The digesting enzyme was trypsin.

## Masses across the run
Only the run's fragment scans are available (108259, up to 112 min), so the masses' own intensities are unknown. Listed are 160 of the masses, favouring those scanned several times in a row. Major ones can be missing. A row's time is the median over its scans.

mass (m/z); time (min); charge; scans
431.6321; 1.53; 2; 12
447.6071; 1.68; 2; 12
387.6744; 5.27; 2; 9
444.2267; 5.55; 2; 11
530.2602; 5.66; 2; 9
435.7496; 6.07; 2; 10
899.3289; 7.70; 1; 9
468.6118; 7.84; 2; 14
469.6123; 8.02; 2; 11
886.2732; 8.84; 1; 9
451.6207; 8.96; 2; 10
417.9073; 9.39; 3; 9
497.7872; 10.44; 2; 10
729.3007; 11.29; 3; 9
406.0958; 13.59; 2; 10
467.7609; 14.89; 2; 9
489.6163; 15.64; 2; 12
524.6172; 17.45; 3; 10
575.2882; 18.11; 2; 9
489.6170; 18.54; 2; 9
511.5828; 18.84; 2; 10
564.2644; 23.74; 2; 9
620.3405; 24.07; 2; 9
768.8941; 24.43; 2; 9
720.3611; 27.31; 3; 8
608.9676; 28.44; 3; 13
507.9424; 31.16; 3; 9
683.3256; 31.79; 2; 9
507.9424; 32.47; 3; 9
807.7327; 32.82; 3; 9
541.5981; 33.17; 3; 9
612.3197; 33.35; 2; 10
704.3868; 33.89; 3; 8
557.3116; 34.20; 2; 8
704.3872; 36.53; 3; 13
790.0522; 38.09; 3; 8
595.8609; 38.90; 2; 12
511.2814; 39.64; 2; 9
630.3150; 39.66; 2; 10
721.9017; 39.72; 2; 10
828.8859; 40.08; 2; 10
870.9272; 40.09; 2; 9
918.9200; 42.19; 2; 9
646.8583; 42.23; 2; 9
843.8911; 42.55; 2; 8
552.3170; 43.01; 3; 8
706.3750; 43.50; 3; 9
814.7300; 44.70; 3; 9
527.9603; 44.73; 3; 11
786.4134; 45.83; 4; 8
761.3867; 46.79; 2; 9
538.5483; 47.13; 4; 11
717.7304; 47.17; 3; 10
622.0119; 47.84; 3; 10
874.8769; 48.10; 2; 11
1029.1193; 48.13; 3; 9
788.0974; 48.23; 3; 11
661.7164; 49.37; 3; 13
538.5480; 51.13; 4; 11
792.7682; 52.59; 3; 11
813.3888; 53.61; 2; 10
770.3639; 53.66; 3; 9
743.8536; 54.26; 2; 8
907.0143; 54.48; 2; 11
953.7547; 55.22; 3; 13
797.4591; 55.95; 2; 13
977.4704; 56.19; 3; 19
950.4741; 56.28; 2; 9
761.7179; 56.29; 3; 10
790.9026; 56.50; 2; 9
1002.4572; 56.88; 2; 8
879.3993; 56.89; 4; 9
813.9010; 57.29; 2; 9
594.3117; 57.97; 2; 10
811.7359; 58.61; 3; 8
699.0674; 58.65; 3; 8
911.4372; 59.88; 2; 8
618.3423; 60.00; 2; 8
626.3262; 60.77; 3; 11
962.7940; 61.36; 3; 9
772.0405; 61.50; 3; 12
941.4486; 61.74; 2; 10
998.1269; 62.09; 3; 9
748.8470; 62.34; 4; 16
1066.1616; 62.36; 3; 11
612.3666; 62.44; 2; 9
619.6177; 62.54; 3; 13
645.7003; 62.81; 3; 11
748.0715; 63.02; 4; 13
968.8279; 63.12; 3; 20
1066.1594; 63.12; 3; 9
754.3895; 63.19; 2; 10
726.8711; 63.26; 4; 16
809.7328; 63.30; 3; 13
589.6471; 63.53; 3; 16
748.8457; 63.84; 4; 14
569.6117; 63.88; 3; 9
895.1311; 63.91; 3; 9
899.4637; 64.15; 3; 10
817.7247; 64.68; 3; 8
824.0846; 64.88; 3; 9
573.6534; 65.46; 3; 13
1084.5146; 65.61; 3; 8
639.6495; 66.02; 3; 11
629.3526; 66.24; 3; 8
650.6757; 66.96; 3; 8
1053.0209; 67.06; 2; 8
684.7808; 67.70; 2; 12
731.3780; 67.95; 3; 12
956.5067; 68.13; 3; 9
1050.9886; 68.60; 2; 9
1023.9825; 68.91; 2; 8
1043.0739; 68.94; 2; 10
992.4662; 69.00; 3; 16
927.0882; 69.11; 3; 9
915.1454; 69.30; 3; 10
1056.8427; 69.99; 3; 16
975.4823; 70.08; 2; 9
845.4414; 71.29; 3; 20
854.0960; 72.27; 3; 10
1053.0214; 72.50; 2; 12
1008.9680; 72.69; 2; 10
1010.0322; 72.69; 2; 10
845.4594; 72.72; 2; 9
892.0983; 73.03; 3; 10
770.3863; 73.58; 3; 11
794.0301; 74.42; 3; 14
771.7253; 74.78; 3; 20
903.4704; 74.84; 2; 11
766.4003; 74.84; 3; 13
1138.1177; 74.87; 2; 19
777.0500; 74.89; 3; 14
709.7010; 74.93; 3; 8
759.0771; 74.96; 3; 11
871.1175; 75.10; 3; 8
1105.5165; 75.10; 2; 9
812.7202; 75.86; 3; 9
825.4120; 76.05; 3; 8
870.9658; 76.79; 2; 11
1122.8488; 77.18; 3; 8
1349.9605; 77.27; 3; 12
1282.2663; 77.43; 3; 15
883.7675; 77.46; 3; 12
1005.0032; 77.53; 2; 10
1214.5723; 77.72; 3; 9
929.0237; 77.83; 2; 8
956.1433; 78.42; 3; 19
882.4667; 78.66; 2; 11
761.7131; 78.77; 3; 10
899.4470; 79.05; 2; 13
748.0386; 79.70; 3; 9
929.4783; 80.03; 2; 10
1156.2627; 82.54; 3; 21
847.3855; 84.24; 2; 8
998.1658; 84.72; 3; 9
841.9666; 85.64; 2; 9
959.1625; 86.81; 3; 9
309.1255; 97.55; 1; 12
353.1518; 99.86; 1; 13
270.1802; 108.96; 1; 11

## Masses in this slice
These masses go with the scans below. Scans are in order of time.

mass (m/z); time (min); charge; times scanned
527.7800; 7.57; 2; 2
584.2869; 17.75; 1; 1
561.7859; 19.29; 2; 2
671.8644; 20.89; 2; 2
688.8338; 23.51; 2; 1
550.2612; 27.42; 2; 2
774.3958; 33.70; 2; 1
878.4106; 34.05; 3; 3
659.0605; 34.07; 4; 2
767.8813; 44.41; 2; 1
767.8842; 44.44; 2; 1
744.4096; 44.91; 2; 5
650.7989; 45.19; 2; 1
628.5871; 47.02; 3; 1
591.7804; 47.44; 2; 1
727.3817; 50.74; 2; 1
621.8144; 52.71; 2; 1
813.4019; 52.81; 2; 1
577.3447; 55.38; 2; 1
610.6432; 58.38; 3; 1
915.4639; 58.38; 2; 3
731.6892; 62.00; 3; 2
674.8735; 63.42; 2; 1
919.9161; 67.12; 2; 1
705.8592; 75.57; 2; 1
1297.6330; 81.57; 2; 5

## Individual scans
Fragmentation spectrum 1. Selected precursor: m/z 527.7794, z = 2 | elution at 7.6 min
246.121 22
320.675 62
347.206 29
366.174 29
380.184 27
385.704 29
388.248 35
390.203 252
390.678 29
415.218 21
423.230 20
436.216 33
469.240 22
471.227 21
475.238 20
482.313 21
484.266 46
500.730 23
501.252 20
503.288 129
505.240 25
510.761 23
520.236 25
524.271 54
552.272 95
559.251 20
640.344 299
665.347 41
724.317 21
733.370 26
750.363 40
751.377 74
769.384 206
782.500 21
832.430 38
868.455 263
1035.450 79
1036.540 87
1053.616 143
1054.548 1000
Peak annotations:
y4	390.203
y5	503.288
y6	640.344
y6^2	320.675
y7	769.384
y8	868.455
y9^2	484.266
b4	415.218
b5	552.272
b6	665.347
y7-H2O	751.377
p	1054.548
int(VEH)	366.174
Ranking:
1. SVVEHLGTGR, 0.99

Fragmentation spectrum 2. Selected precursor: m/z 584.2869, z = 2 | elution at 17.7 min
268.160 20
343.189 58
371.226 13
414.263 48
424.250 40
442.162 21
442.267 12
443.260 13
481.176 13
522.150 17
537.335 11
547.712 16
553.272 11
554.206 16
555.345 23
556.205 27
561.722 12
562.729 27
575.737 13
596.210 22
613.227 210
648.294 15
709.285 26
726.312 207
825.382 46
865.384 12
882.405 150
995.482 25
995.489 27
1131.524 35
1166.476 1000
Peak annotations:
y4	442.162
y5	556.205
y6	613.227
y7	726.312
y8	825.382
y9	882.405
y10	995.489
b4	343.189
b5	442.267
b6	555.345
y6-NH3	596.210
y7-NH3	709.285
y9-NH3	865.384
b3-H2O	268.160
b5-H2O	424.250
b6-H2O	537.335
int(TIGV)	371.226
Ranking:
1. ATIGVIGNGDHN, 0.99

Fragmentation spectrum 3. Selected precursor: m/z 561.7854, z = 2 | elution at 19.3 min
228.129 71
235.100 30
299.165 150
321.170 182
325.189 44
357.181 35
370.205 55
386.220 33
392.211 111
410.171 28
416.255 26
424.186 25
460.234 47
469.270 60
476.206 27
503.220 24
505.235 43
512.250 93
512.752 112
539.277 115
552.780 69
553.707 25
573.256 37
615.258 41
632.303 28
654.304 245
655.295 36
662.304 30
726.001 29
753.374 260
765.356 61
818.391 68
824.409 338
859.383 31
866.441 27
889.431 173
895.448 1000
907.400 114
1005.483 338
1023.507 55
Peak annotations:
y3	321.170
y4	392.211
y5	539.277
y6	654.304
y7	753.374
y8	824.409
y9	895.448
y10	1023.507
y10^2	512.250
b2	228.129
b3	299.165
b4	370.205
b5	469.270
b9	889.431
y10-H2O	1005.483
p-H2O^2	552.780
y10^2 13C	512.752
Ranking:
1. VQAAVDFASSK, 0.99

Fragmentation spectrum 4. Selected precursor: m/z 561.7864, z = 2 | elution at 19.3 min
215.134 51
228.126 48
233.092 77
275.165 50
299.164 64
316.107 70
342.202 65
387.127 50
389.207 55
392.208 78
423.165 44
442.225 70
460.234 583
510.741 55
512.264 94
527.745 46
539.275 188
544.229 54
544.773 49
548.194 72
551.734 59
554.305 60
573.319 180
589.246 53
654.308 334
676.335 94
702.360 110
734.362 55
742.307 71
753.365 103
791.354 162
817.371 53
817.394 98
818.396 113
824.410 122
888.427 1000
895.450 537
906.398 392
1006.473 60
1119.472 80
Same precursor as scan 3 and at about the same time. Recurring here: scan 3's b3, y4, y5, y6, y7, y8 and y9.
Peak annotations:
y4	392.208
y5	539.275
y6	654.308
y7	753.365
y8	824.410
y9	895.450
y10^2	512.264
b3	299.164
y10-NH3	1006.473
Ranking:
1. VQAAVDFASSK, 0.99

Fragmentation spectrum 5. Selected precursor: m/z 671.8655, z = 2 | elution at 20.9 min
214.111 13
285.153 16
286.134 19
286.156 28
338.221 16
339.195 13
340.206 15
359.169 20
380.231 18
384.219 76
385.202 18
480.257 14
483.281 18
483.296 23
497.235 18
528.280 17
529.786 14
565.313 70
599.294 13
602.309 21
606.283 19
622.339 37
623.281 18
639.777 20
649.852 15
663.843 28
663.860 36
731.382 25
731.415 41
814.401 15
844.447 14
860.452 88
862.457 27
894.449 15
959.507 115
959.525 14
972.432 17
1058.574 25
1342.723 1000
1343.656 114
Peak annotations:
y6	731.415
y7	860.452
y8	959.507
y8^2	480.257
y9	1058.574
y9^2	529.786
y10^2	565.313
y11^2	622.339
b3	285.153
b4	384.219
b5	483.296
p	1342.723
Ranking:
1. VNAVVEELRGEK, 0.99

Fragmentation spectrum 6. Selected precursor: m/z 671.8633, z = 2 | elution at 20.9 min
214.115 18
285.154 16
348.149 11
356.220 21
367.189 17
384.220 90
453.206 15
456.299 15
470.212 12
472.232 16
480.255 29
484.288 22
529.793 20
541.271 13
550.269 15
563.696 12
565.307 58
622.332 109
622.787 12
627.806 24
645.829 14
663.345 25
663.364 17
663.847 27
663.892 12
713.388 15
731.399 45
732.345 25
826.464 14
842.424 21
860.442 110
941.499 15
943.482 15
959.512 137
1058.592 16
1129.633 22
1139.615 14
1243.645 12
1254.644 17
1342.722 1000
Same precursor as scan 5 and at about the same time. The peaks in common include scan 5's y6, y7, y8, y8^2, y9, y9^2, y10^2 and y11^2.
Peak annotations:
y6	731.399
y7	860.442
y8	959.512
y8^2	480.255
y9	1058.592
y9^2	529.793
y10	1129.633
y10^2	565.307
y11	1243.645
y11^2	622.332
b2	214.115
b3	285.154
b4	384.220
y6-H2O	713.388
y7-H2O	842.424
y8-H2O	941.499
b4-NH3	367.189
p-NH3^2	663.364
p	1342.722
Ranking:
1. VNAVVEELRGEK, 0.99

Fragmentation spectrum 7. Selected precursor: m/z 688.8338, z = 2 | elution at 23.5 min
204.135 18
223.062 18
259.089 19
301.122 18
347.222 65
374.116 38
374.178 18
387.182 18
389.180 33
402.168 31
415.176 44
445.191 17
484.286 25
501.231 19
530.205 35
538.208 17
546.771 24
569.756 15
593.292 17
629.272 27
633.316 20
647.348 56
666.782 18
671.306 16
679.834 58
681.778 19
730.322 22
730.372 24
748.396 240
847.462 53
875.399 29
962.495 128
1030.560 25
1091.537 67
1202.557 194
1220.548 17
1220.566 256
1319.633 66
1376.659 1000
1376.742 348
Peak annotations:
y3	347.222
y4	484.286
y5	647.348
y6	748.396
y7	847.462
y8	962.495
y9	1091.537
y10	1220.566
y11	1319.633
b4	415.176
b5	530.205
b6	629.272
b7	730.322
y6-H2O	730.372
y10-H2O	1202.557
p-H2O^2	679.834
p	1376.659
int(EE)	259.089
int(EED)	374.116
int(EDVT)	445.191
Ranking:
1. GVEEDVTYHLSK, 0.99

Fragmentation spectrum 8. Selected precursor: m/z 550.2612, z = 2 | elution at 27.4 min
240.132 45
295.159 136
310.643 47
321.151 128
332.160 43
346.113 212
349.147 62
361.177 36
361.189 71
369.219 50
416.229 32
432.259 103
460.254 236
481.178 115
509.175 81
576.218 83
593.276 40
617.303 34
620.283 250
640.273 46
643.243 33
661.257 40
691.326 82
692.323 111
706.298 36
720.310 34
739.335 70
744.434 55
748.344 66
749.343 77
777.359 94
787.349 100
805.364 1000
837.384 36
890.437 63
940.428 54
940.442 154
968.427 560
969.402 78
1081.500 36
Peak annotations:
y2	295.159
y6	640.273
y7	739.335
b3	361.189
b4	460.254
b5	620.283
b5^2	310.643
b6	691.326
b7	748.344
b8	805.364
b9	968.427
b8-H2O	787.349
a4	432.259
a9	940.428
int(TMV)	332.160
int(AGGY)	349.147
Ranking:
1. KTMVC[+57.0215]AGGYI, 0.99

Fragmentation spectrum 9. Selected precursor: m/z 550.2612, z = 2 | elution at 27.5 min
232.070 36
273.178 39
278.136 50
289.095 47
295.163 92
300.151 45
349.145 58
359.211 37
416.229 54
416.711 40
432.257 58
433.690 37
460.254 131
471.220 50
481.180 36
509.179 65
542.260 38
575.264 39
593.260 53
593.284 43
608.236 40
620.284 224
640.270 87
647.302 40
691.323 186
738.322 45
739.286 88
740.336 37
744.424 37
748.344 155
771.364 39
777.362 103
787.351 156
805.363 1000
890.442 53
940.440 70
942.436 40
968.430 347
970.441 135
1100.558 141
Same precursor as scan 8 and at about the same time. The peaks in common include scan 8's b4, b5, b6, b7, b8, b9, y2 and y6.
Peak annotations:
y2	295.163
y6	640.270
b4	460.254
b5	620.284
b6	691.323
b7	748.344
b8	805.363
b9	968.430
b8-H2O	787.351
int(C[+57.0215]AG)	289.095
int(AGGY)	349.145
Ranking:
1. KTMVC[+57.0215]AGGYI, 0.99

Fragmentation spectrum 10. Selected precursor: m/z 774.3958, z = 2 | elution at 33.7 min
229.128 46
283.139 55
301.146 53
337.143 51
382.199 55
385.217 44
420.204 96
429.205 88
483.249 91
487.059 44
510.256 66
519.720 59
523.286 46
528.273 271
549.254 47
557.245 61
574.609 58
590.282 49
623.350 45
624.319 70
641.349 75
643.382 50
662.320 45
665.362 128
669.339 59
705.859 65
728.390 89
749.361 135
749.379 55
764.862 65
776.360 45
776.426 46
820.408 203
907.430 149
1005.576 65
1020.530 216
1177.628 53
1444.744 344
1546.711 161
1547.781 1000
Peak annotations:
y4	420.204
y5	549.254
y6	662.320
y7	749.361
y8	820.408
y9	907.430
y10	1020.530
y13^2	624.319
b3	301.146
b5	429.205
b6	528.273
b7	641.349
b8	728.390
b3-H2O	283.139
b6-H2O	510.256
b7-H2O	623.350
p	1547.781
Ranking:
1. TQAAGVISASLETDGK, 0.99

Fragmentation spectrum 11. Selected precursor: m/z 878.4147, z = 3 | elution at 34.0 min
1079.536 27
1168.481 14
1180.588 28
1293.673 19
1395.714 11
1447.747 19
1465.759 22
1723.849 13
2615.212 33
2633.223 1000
Peak annotations:
y11	1168.481
b10	1079.536
b11	1180.588
b12	1293.673
b14	1465.759
b17	1723.849
b14-H2O	1447.747
p	2633.223
Ranking:
1. DLGTGKEQHITITAGSNMSDSDIDK, 0.60

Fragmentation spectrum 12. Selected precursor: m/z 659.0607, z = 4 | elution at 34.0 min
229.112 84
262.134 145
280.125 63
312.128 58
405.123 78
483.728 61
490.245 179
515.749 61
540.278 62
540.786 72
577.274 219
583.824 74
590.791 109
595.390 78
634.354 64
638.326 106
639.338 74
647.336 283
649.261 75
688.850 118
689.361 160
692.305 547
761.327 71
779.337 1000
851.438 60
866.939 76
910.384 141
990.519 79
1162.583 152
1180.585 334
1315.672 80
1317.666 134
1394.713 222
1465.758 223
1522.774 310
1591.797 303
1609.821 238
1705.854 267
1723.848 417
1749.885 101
Peak annotations:
y2	262.134
y4	490.245
y5	577.274
y6	692.305
y7	779.337
y8	910.384
b2	229.112
b9^2	483.728
b10^2	540.278
b11	1180.585
b11^2	590.791
b12^2	647.336
b13	1394.713
b14	1465.758
b15	1522.774
b16	1609.821
b17	1723.848
y7-H2O	761.327
b11-H2O	1162.583
b12-H2O^2	638.326
b13-H2O^2	688.850
b13-NH3^2	689.361
b16-H2O	1591.797
b17-H2O	1705.854
int(SDSD)	405.123
Ranking:
1. DLGTGKEQHITITAGSNMSDSDIDK, 0.99

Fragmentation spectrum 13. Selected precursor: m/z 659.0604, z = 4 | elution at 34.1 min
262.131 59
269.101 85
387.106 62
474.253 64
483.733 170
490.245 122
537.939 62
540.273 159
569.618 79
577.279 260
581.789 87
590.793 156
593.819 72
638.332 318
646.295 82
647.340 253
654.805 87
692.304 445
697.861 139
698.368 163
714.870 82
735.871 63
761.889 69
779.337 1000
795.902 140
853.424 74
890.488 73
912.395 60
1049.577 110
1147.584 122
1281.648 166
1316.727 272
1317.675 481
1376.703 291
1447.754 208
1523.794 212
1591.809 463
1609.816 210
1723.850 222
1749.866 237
The same precursor as scan 12 and at about the same time. The peaks in common include scan 12's b11^2, b12^2, b16, b17, y4, y5, y6 and y7.
Peak annotations:
y4	490.245
y5	577.279
y6	692.304
y7	779.337
b9^2	483.733
b10^2	540.273
b11^2	590.793
b12^2	647.340
b13^2	697.861
b15^2	761.889
b16	1609.816
b17	1723.850
b11-H2O^2	581.789
b12-H2O^2	638.332
b13-H2O	1376.703
b14-H2O	1447.754
b16-H2O	1591.809
b17-H2O^2	853.424
p-NH3^4	654.805
b13^2 13C	698.368
Ranking:
1. DLGTGKEQHITITAGSNMSDSDIDK, 0.99

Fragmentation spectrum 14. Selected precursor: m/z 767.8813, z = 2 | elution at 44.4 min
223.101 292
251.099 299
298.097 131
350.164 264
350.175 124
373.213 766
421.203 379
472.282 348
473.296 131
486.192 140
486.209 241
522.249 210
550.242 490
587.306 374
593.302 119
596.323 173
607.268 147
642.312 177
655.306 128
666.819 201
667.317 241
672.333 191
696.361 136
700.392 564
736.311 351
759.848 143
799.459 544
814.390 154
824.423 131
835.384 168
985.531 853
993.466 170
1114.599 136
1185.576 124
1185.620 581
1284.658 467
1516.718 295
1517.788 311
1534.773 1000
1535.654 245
Peak annotations:
y3	373.213
y4	472.282
y5	587.306
y6	700.392
y7	799.459
y9	985.531
y11	1185.620
y11^2	593.302
y12	1284.658
b2	251.099
b3	350.175
b4	421.203
b5	550.242
b6	607.268
b7	736.311
b8	835.384
a2	223.101
a5	522.249
Ranking:
1. SYVAEGEVLDVPTR, 0.99

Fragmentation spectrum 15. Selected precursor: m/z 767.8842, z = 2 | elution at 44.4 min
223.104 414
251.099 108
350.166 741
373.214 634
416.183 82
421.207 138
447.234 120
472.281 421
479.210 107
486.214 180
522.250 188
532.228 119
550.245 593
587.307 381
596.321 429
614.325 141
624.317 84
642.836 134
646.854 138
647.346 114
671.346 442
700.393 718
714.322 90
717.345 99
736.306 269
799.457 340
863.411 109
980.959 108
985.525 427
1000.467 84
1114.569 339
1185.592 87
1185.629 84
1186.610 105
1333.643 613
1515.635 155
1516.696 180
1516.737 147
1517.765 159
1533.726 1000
The same precursor as scan 14 and at about the same time. Recurring here: that scan's b5, b7, y3, y4, y5, y6, y7 and y9.
Peak annotations:
y3	373.214
y4	472.281
y5	587.307
y6	700.393
y7	799.457
y9	985.525
y10	1114.569
y11	1185.592
y12^2	642.836
b2	251.099
b3	350.166
b4	421.207
b5	550.245
b7	736.306
b5-H2O	532.228
a2	223.104
a5	522.250
Ranking:
1. SYVAEGEVLDVPTR, 0.99

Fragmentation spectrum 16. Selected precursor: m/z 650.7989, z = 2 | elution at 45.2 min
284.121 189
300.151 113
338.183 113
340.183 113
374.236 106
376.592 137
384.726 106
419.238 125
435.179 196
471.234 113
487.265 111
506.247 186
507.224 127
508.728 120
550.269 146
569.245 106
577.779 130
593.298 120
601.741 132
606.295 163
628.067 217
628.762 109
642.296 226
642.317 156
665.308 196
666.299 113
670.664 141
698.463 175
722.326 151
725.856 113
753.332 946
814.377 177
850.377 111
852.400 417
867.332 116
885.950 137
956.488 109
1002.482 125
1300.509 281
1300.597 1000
Peak annotations:
y3	419.238
y5	666.299
y6	753.332
y7	852.400
p-NH3^2	642.296
p	1300.597
Ranking:
1. GLDYVSC[+57.0215]SPFR, 0.90

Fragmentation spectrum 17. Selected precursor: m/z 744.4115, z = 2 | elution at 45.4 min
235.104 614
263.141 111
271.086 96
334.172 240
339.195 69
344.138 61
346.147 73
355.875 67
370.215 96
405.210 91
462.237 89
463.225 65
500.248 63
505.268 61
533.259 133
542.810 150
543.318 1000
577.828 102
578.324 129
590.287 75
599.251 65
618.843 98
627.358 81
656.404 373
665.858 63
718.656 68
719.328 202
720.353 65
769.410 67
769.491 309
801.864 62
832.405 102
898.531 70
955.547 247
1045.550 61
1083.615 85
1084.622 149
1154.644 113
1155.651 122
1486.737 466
Peak annotations: none
Ranking: none found

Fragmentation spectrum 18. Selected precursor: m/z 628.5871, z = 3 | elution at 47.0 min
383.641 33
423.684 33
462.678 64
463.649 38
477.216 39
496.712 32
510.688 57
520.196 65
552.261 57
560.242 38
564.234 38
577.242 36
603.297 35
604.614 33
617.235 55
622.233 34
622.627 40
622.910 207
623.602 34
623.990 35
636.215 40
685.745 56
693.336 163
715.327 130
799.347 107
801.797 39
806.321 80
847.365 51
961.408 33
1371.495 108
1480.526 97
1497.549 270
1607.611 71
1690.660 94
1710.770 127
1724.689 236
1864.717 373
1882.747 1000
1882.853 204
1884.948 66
Peak annotations: none
Ranking: none found

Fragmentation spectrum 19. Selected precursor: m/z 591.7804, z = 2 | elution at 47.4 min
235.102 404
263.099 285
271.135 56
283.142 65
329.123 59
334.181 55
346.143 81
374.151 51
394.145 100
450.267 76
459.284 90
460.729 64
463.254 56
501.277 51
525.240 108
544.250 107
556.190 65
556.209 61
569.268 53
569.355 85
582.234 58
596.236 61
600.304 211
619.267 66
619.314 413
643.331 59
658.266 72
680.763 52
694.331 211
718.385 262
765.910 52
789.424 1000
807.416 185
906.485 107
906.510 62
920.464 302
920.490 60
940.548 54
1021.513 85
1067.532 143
Peak annotations:
y4	459.284
y5	619.314
y6	718.385
y7	789.424
y8	920.464
y8^2	460.729
y9	1067.532
b2	263.099
b3	394.145
a2	235.102
Ranking:
1. DFMAVC[+57.0215]NVVK, 0.99

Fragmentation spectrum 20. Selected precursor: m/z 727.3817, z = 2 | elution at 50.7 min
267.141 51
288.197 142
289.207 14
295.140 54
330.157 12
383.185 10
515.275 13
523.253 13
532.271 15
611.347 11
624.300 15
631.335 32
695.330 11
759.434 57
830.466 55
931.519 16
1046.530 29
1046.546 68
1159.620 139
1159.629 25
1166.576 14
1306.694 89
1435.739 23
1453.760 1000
Peak annotations:
y2	288.197
y4	532.271
y5	631.335
y6	759.434
y7	830.466
y8	931.519
y9	1046.546
y10	1159.629
y11	1306.694
b2	295.140
b4	523.253
b5	624.300
b6	695.330
b10	1166.576
p	1453.760
Ranking:
1. FFIDTAKVEDIR, 0.99

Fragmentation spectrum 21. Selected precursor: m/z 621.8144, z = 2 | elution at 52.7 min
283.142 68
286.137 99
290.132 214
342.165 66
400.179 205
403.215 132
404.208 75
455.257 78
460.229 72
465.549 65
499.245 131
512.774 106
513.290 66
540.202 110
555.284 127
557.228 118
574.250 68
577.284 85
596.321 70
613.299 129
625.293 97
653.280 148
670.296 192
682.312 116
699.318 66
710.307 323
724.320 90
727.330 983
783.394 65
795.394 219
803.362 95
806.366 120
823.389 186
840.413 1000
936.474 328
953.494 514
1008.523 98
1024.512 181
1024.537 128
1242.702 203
Peak annotations:
y3	290.132
y4	403.215
b3	286.137
b4	400.179
b5	499.245
b7	727.330
b8	840.413
b9	953.494
b10	1024.537
b7-NH3	710.307
b8-NH3	823.389
b9-NH3	936.474
int(NNII)	455.257
Ranking:
1. AVDNVNNIIAEA, 0.99

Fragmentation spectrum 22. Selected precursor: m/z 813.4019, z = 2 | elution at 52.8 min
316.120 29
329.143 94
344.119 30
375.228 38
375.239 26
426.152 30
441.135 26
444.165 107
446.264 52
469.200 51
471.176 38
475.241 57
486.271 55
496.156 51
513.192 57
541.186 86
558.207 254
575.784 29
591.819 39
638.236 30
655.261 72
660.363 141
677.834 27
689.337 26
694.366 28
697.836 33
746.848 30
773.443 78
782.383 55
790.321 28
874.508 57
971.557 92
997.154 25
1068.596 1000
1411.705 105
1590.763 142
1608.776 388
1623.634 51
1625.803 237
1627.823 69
Peak annotations:
y3	375.239
y4	446.264
y6	660.363
y7	773.443
y8	874.508
y9	971.557
y9^2	486.271
y10	1068.596
y11^2	591.819
y13	1411.705
b3	329.143
b4	444.165
b5	558.207
b6	655.261
y13-NH3^2	697.836
b4-H2O	426.152
b5-NH3	541.186
b6-NH3	638.236
p	1625.803
int(NDN)	344.119
Ranking:
1. DVNDNPPTLDVASLR, 0.99

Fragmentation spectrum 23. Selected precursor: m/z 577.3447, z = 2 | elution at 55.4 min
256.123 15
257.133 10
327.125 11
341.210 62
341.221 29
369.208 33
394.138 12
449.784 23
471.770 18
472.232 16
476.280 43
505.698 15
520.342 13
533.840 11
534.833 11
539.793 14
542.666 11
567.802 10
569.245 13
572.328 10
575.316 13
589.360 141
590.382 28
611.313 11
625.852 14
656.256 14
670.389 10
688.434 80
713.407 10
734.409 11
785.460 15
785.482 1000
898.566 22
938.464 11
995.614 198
Peak annotations:
y4	476.280
y5	589.360
y6	688.434
y7	785.482
y8	898.566
y8^2	449.784
y9	995.614
y10^2	533.840
b3	256.123
b4	369.208
y5-NH3	572.328
int(PLPVL)	520.342
Ranking:
1. SAPLPVLSTLR, 0.99

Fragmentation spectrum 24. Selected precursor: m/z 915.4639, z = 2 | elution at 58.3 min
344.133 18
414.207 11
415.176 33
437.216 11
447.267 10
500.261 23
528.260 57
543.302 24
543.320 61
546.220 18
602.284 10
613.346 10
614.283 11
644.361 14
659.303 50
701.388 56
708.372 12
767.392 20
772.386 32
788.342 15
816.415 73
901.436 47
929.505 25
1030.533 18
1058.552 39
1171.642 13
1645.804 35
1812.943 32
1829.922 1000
Peak annotations:
y5	543.320
y6	644.361
y7	701.388
y8	816.415
y9	929.505
y10	1058.552
y11	1171.642
y13^2	708.372
y15	1645.804
b4	415.176
b5	528.260
b6	659.303
b7	772.386
b8	901.436
p	1829.922
Ranking:
1. ALDDLMIELDGTPNKGK, 0.99

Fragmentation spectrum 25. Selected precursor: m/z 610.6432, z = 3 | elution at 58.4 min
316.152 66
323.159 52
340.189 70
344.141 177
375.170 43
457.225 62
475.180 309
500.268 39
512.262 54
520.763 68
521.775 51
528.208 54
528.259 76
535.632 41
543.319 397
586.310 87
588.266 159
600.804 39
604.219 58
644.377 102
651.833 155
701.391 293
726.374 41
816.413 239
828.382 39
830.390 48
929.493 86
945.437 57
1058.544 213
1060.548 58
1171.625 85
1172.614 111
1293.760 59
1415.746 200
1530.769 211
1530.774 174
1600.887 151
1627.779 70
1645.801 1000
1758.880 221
The same neutral mass as scan 24, at another charge and at about the same time. Shared peaks include scan 24's b5, y5, y7, y8, y9, y10, y11 and y15.
Peak annotations:
y5	543.319
y6	644.377
y7	701.391
y8	816.413
y9	929.493
y10	1058.544
y11	1171.625
y11^2	586.310
y12^2	651.833
y13	1415.746
y14	1530.774
y15	1645.801
y16	1758.880
b5	528.259
y10-H2O^2	520.763
y15-H2O	1627.779
a5	500.268
int(LDD)	344.141
int(LDDL)	457.225
int(DDLM)	475.180
Ranking:
1. ALDDLMIELDGTPNKGK, 0.99

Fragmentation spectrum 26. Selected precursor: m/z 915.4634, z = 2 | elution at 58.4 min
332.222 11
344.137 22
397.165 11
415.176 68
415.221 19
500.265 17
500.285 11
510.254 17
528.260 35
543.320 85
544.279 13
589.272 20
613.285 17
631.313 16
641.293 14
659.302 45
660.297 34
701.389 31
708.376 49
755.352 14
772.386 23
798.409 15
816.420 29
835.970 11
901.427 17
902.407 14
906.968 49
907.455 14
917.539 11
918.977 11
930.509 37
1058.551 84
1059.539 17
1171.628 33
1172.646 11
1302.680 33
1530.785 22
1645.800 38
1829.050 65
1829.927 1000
The same precursor as scan 24 and at about the same time. The peaks in common include that scan's b8, y5, y7, y8, y10, y11, y13^2 and y15.
Peak annotations:
y3	332.222
y5	543.320
y7	701.389
y8	816.420
y10	1058.551
y11	1171.628
y12	1302.680
y13^2	708.376
y14	1530.785
y15	1645.800
b4	415.176
b5	528.260
b6	659.302
b7	772.386
b8	901.427
y8-H2O	798.409
b4-H2O	397.165
b5-H2O	510.254
b6-H2O	641.293
a5	500.265
p	1829.927
Ranking:
1. ALDDLMIELDGTPNKGK, 0.99

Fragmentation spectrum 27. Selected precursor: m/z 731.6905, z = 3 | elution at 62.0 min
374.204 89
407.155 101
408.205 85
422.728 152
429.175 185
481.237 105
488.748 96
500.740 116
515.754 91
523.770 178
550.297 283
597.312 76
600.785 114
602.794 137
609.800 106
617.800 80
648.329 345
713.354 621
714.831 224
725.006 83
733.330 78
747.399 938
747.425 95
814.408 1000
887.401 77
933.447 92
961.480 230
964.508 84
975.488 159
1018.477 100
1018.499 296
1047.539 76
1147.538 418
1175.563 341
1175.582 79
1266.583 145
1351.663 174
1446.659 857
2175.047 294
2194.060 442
Peak annotations:
y5	550.297
y6	713.354
y7	814.408
y8	961.480
y8^2	481.237
y9	1018.499
y10	1147.538
y11^2	609.800
y13	1446.659
b6	747.399
b6^2	374.204
b7^2	422.728
b8	975.488
b9^2	523.770
b10	1175.582
y9-H2O^2	500.740
y11-H2O^2	600.785
y13-H2O^2	714.831
int(EYN)	407.155
Ranking:
1. VKEYNIPMAEGFTYNFAAK, 0.99

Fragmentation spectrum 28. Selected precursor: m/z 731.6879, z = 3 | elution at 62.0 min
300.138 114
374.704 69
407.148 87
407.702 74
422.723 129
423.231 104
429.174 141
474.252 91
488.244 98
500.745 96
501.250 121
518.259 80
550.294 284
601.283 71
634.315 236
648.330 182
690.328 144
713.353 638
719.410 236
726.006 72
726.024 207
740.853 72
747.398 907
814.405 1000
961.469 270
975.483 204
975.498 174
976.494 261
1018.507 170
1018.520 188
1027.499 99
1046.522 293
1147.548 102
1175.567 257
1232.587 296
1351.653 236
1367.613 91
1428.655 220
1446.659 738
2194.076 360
The same precursor as scan 27 and at about the same time. The peaks in common include scan 27's b8, b10, y5, y6, y7, y8, y10 and y13.
Peak annotations:
y5	550.294
y6	713.353
y7	814.405
y7^2	407.702
y8	961.469
y10	1147.548
y13	1446.659
b5	634.315
b6	747.398
b7^2	422.723
b8	975.498
b8^2	488.244
b9	1046.522
b10	1175.567
b11	1232.587
b12^2	690.328
b13^2	740.853
y9-H2O^2	500.745
y11-NH3^2	601.283
y13-H2O	1428.655
p-NH3^3	726.024
int(PMAE)	429.174
y9-H2O^2 13C	501.250
Ranking:
1. VKEYNIPMAEGFTYNFAAK, 0.99

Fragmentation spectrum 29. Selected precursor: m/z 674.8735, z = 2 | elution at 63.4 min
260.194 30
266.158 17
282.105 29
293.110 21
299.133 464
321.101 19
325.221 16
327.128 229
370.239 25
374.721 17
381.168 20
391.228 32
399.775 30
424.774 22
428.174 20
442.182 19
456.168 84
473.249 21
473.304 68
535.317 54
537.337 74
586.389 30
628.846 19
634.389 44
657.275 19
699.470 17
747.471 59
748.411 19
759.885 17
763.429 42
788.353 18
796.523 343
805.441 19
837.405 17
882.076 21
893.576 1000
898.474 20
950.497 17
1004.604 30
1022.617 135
Peak annotations:
y2	260.194
y4	473.304
y5	586.389
y6	699.470
y7	796.523
y8	893.576
y9	1022.617
b2	327.128
b3	456.168
y9-H2O	1004.604
a2	299.133
a3	428.174
int(YE)	293.110
int(PPLIN)	535.317
int(PLINV)	537.337
int(PPLINV)	634.389
Ranking:
1. YYEPPLINVIK, 0.99

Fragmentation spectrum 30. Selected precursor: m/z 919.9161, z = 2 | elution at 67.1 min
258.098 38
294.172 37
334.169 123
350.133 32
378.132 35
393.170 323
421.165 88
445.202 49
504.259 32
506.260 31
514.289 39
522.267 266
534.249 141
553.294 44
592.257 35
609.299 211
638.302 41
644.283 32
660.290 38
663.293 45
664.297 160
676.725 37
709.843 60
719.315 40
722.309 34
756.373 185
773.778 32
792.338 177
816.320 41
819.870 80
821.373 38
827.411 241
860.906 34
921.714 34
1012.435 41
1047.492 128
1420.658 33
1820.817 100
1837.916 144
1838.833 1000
Peak annotations:
y4	522.267
y5	609.299
y6	756.373
y7	827.411
y9	1047.492
y12^2	709.843
y14^2	819.870
b4	421.165
b5	534.249
b6	663.293
b7	792.338
b9	1012.435
y4-H2O	504.259
y11-H2O^2	644.283
a5	506.260
int(EGY)	350.133
Ranking:
1. AEGYIEEGYAFSPMFK, 0.99

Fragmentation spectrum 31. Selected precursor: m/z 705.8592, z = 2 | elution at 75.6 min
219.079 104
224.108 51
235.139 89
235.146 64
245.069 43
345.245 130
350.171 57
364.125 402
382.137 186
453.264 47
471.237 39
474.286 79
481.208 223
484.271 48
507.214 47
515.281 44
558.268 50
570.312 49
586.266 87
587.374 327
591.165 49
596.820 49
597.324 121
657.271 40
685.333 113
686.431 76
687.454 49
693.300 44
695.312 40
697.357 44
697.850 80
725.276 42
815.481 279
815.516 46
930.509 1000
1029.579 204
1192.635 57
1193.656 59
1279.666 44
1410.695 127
Peak annotations:
y3	345.245
y4	474.286
y5	587.374
y6	686.431
y7	815.481
y8	930.509
y9	1029.579
y9^2	515.281
y10	1192.635
y10^2	596.820
y11	1279.666
b2	219.079
b3	382.137
b4	481.208
b6	725.276
b3-H2O	364.125
p-NH3^2	697.357
int(SYV)	350.171
Ranking:
1. MSYVDEVLEVVK, 0.99

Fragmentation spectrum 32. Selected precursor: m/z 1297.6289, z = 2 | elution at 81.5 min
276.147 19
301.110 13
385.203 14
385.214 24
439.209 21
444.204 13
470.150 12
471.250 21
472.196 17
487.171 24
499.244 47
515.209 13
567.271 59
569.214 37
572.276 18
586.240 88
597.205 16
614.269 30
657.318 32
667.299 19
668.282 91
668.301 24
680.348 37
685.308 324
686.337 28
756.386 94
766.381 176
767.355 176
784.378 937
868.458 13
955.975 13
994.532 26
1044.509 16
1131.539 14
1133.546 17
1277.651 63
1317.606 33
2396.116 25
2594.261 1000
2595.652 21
Peak annotations:
y4	567.271
y8	994.532
y10	1277.651
y20	2396.116
b5	499.244
b6	614.269
b7	685.308
b8	784.378
b10	1044.509
b11	1131.539
b12	1317.606
b7-H2O	667.299
b7-NH3	668.282
b8-H2O	766.381
b8-NH3	767.355
a7	657.318
a8	756.386
p	2594.261
Ranking:
1. VVNGEDAVPYSWPWQVSLQYEK, 0.90

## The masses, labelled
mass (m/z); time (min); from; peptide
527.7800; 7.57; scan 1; SVVEHLGTGR
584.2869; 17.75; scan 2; ATIGVIGNGDHN
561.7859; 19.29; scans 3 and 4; VQAAVDFASSK
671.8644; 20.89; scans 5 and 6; VNAVVEELRGEK
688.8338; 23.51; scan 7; GVEEDVTYHLSK
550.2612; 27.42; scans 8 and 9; KTMVC[+57.0215]AGGYI
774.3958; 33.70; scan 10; TQAAGVISASLETDGK
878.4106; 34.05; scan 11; DLGTGKEQHITITAGSNMSDSDIDK (uncertain)
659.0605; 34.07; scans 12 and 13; DLGTGKEQHITITAGSNMSDSDIDK
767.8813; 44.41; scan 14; SYVAEGEVLDVPTR
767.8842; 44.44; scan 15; SYVAEGEVLDVPTR
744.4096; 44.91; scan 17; unassigned
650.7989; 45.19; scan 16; GLDYVSC[+57.0215]SPFR
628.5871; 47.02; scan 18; unassigned
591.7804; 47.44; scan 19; DFMAVC[+57.0215]NVVK
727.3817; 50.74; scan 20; FFIDTAKVEDIR
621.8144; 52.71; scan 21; AVDNVNNIIAEA
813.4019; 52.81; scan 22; DVNDNPPTLDVASLR
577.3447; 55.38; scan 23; SAPLPVLSTLR
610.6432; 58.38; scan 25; ALDDLMIELDGTPNKGK
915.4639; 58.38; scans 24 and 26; ALDDLMIELDGTPNKGK
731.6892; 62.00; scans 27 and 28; VKEYNIPMAEGFTYNFAAK
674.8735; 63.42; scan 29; YYEPPLINVIK
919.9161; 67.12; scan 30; AEGYIEEGYAFSPMFK
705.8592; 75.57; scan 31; MSYVDEVLEVVK
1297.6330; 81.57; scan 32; VVNGEDAVPYSWPWQVSLQYEK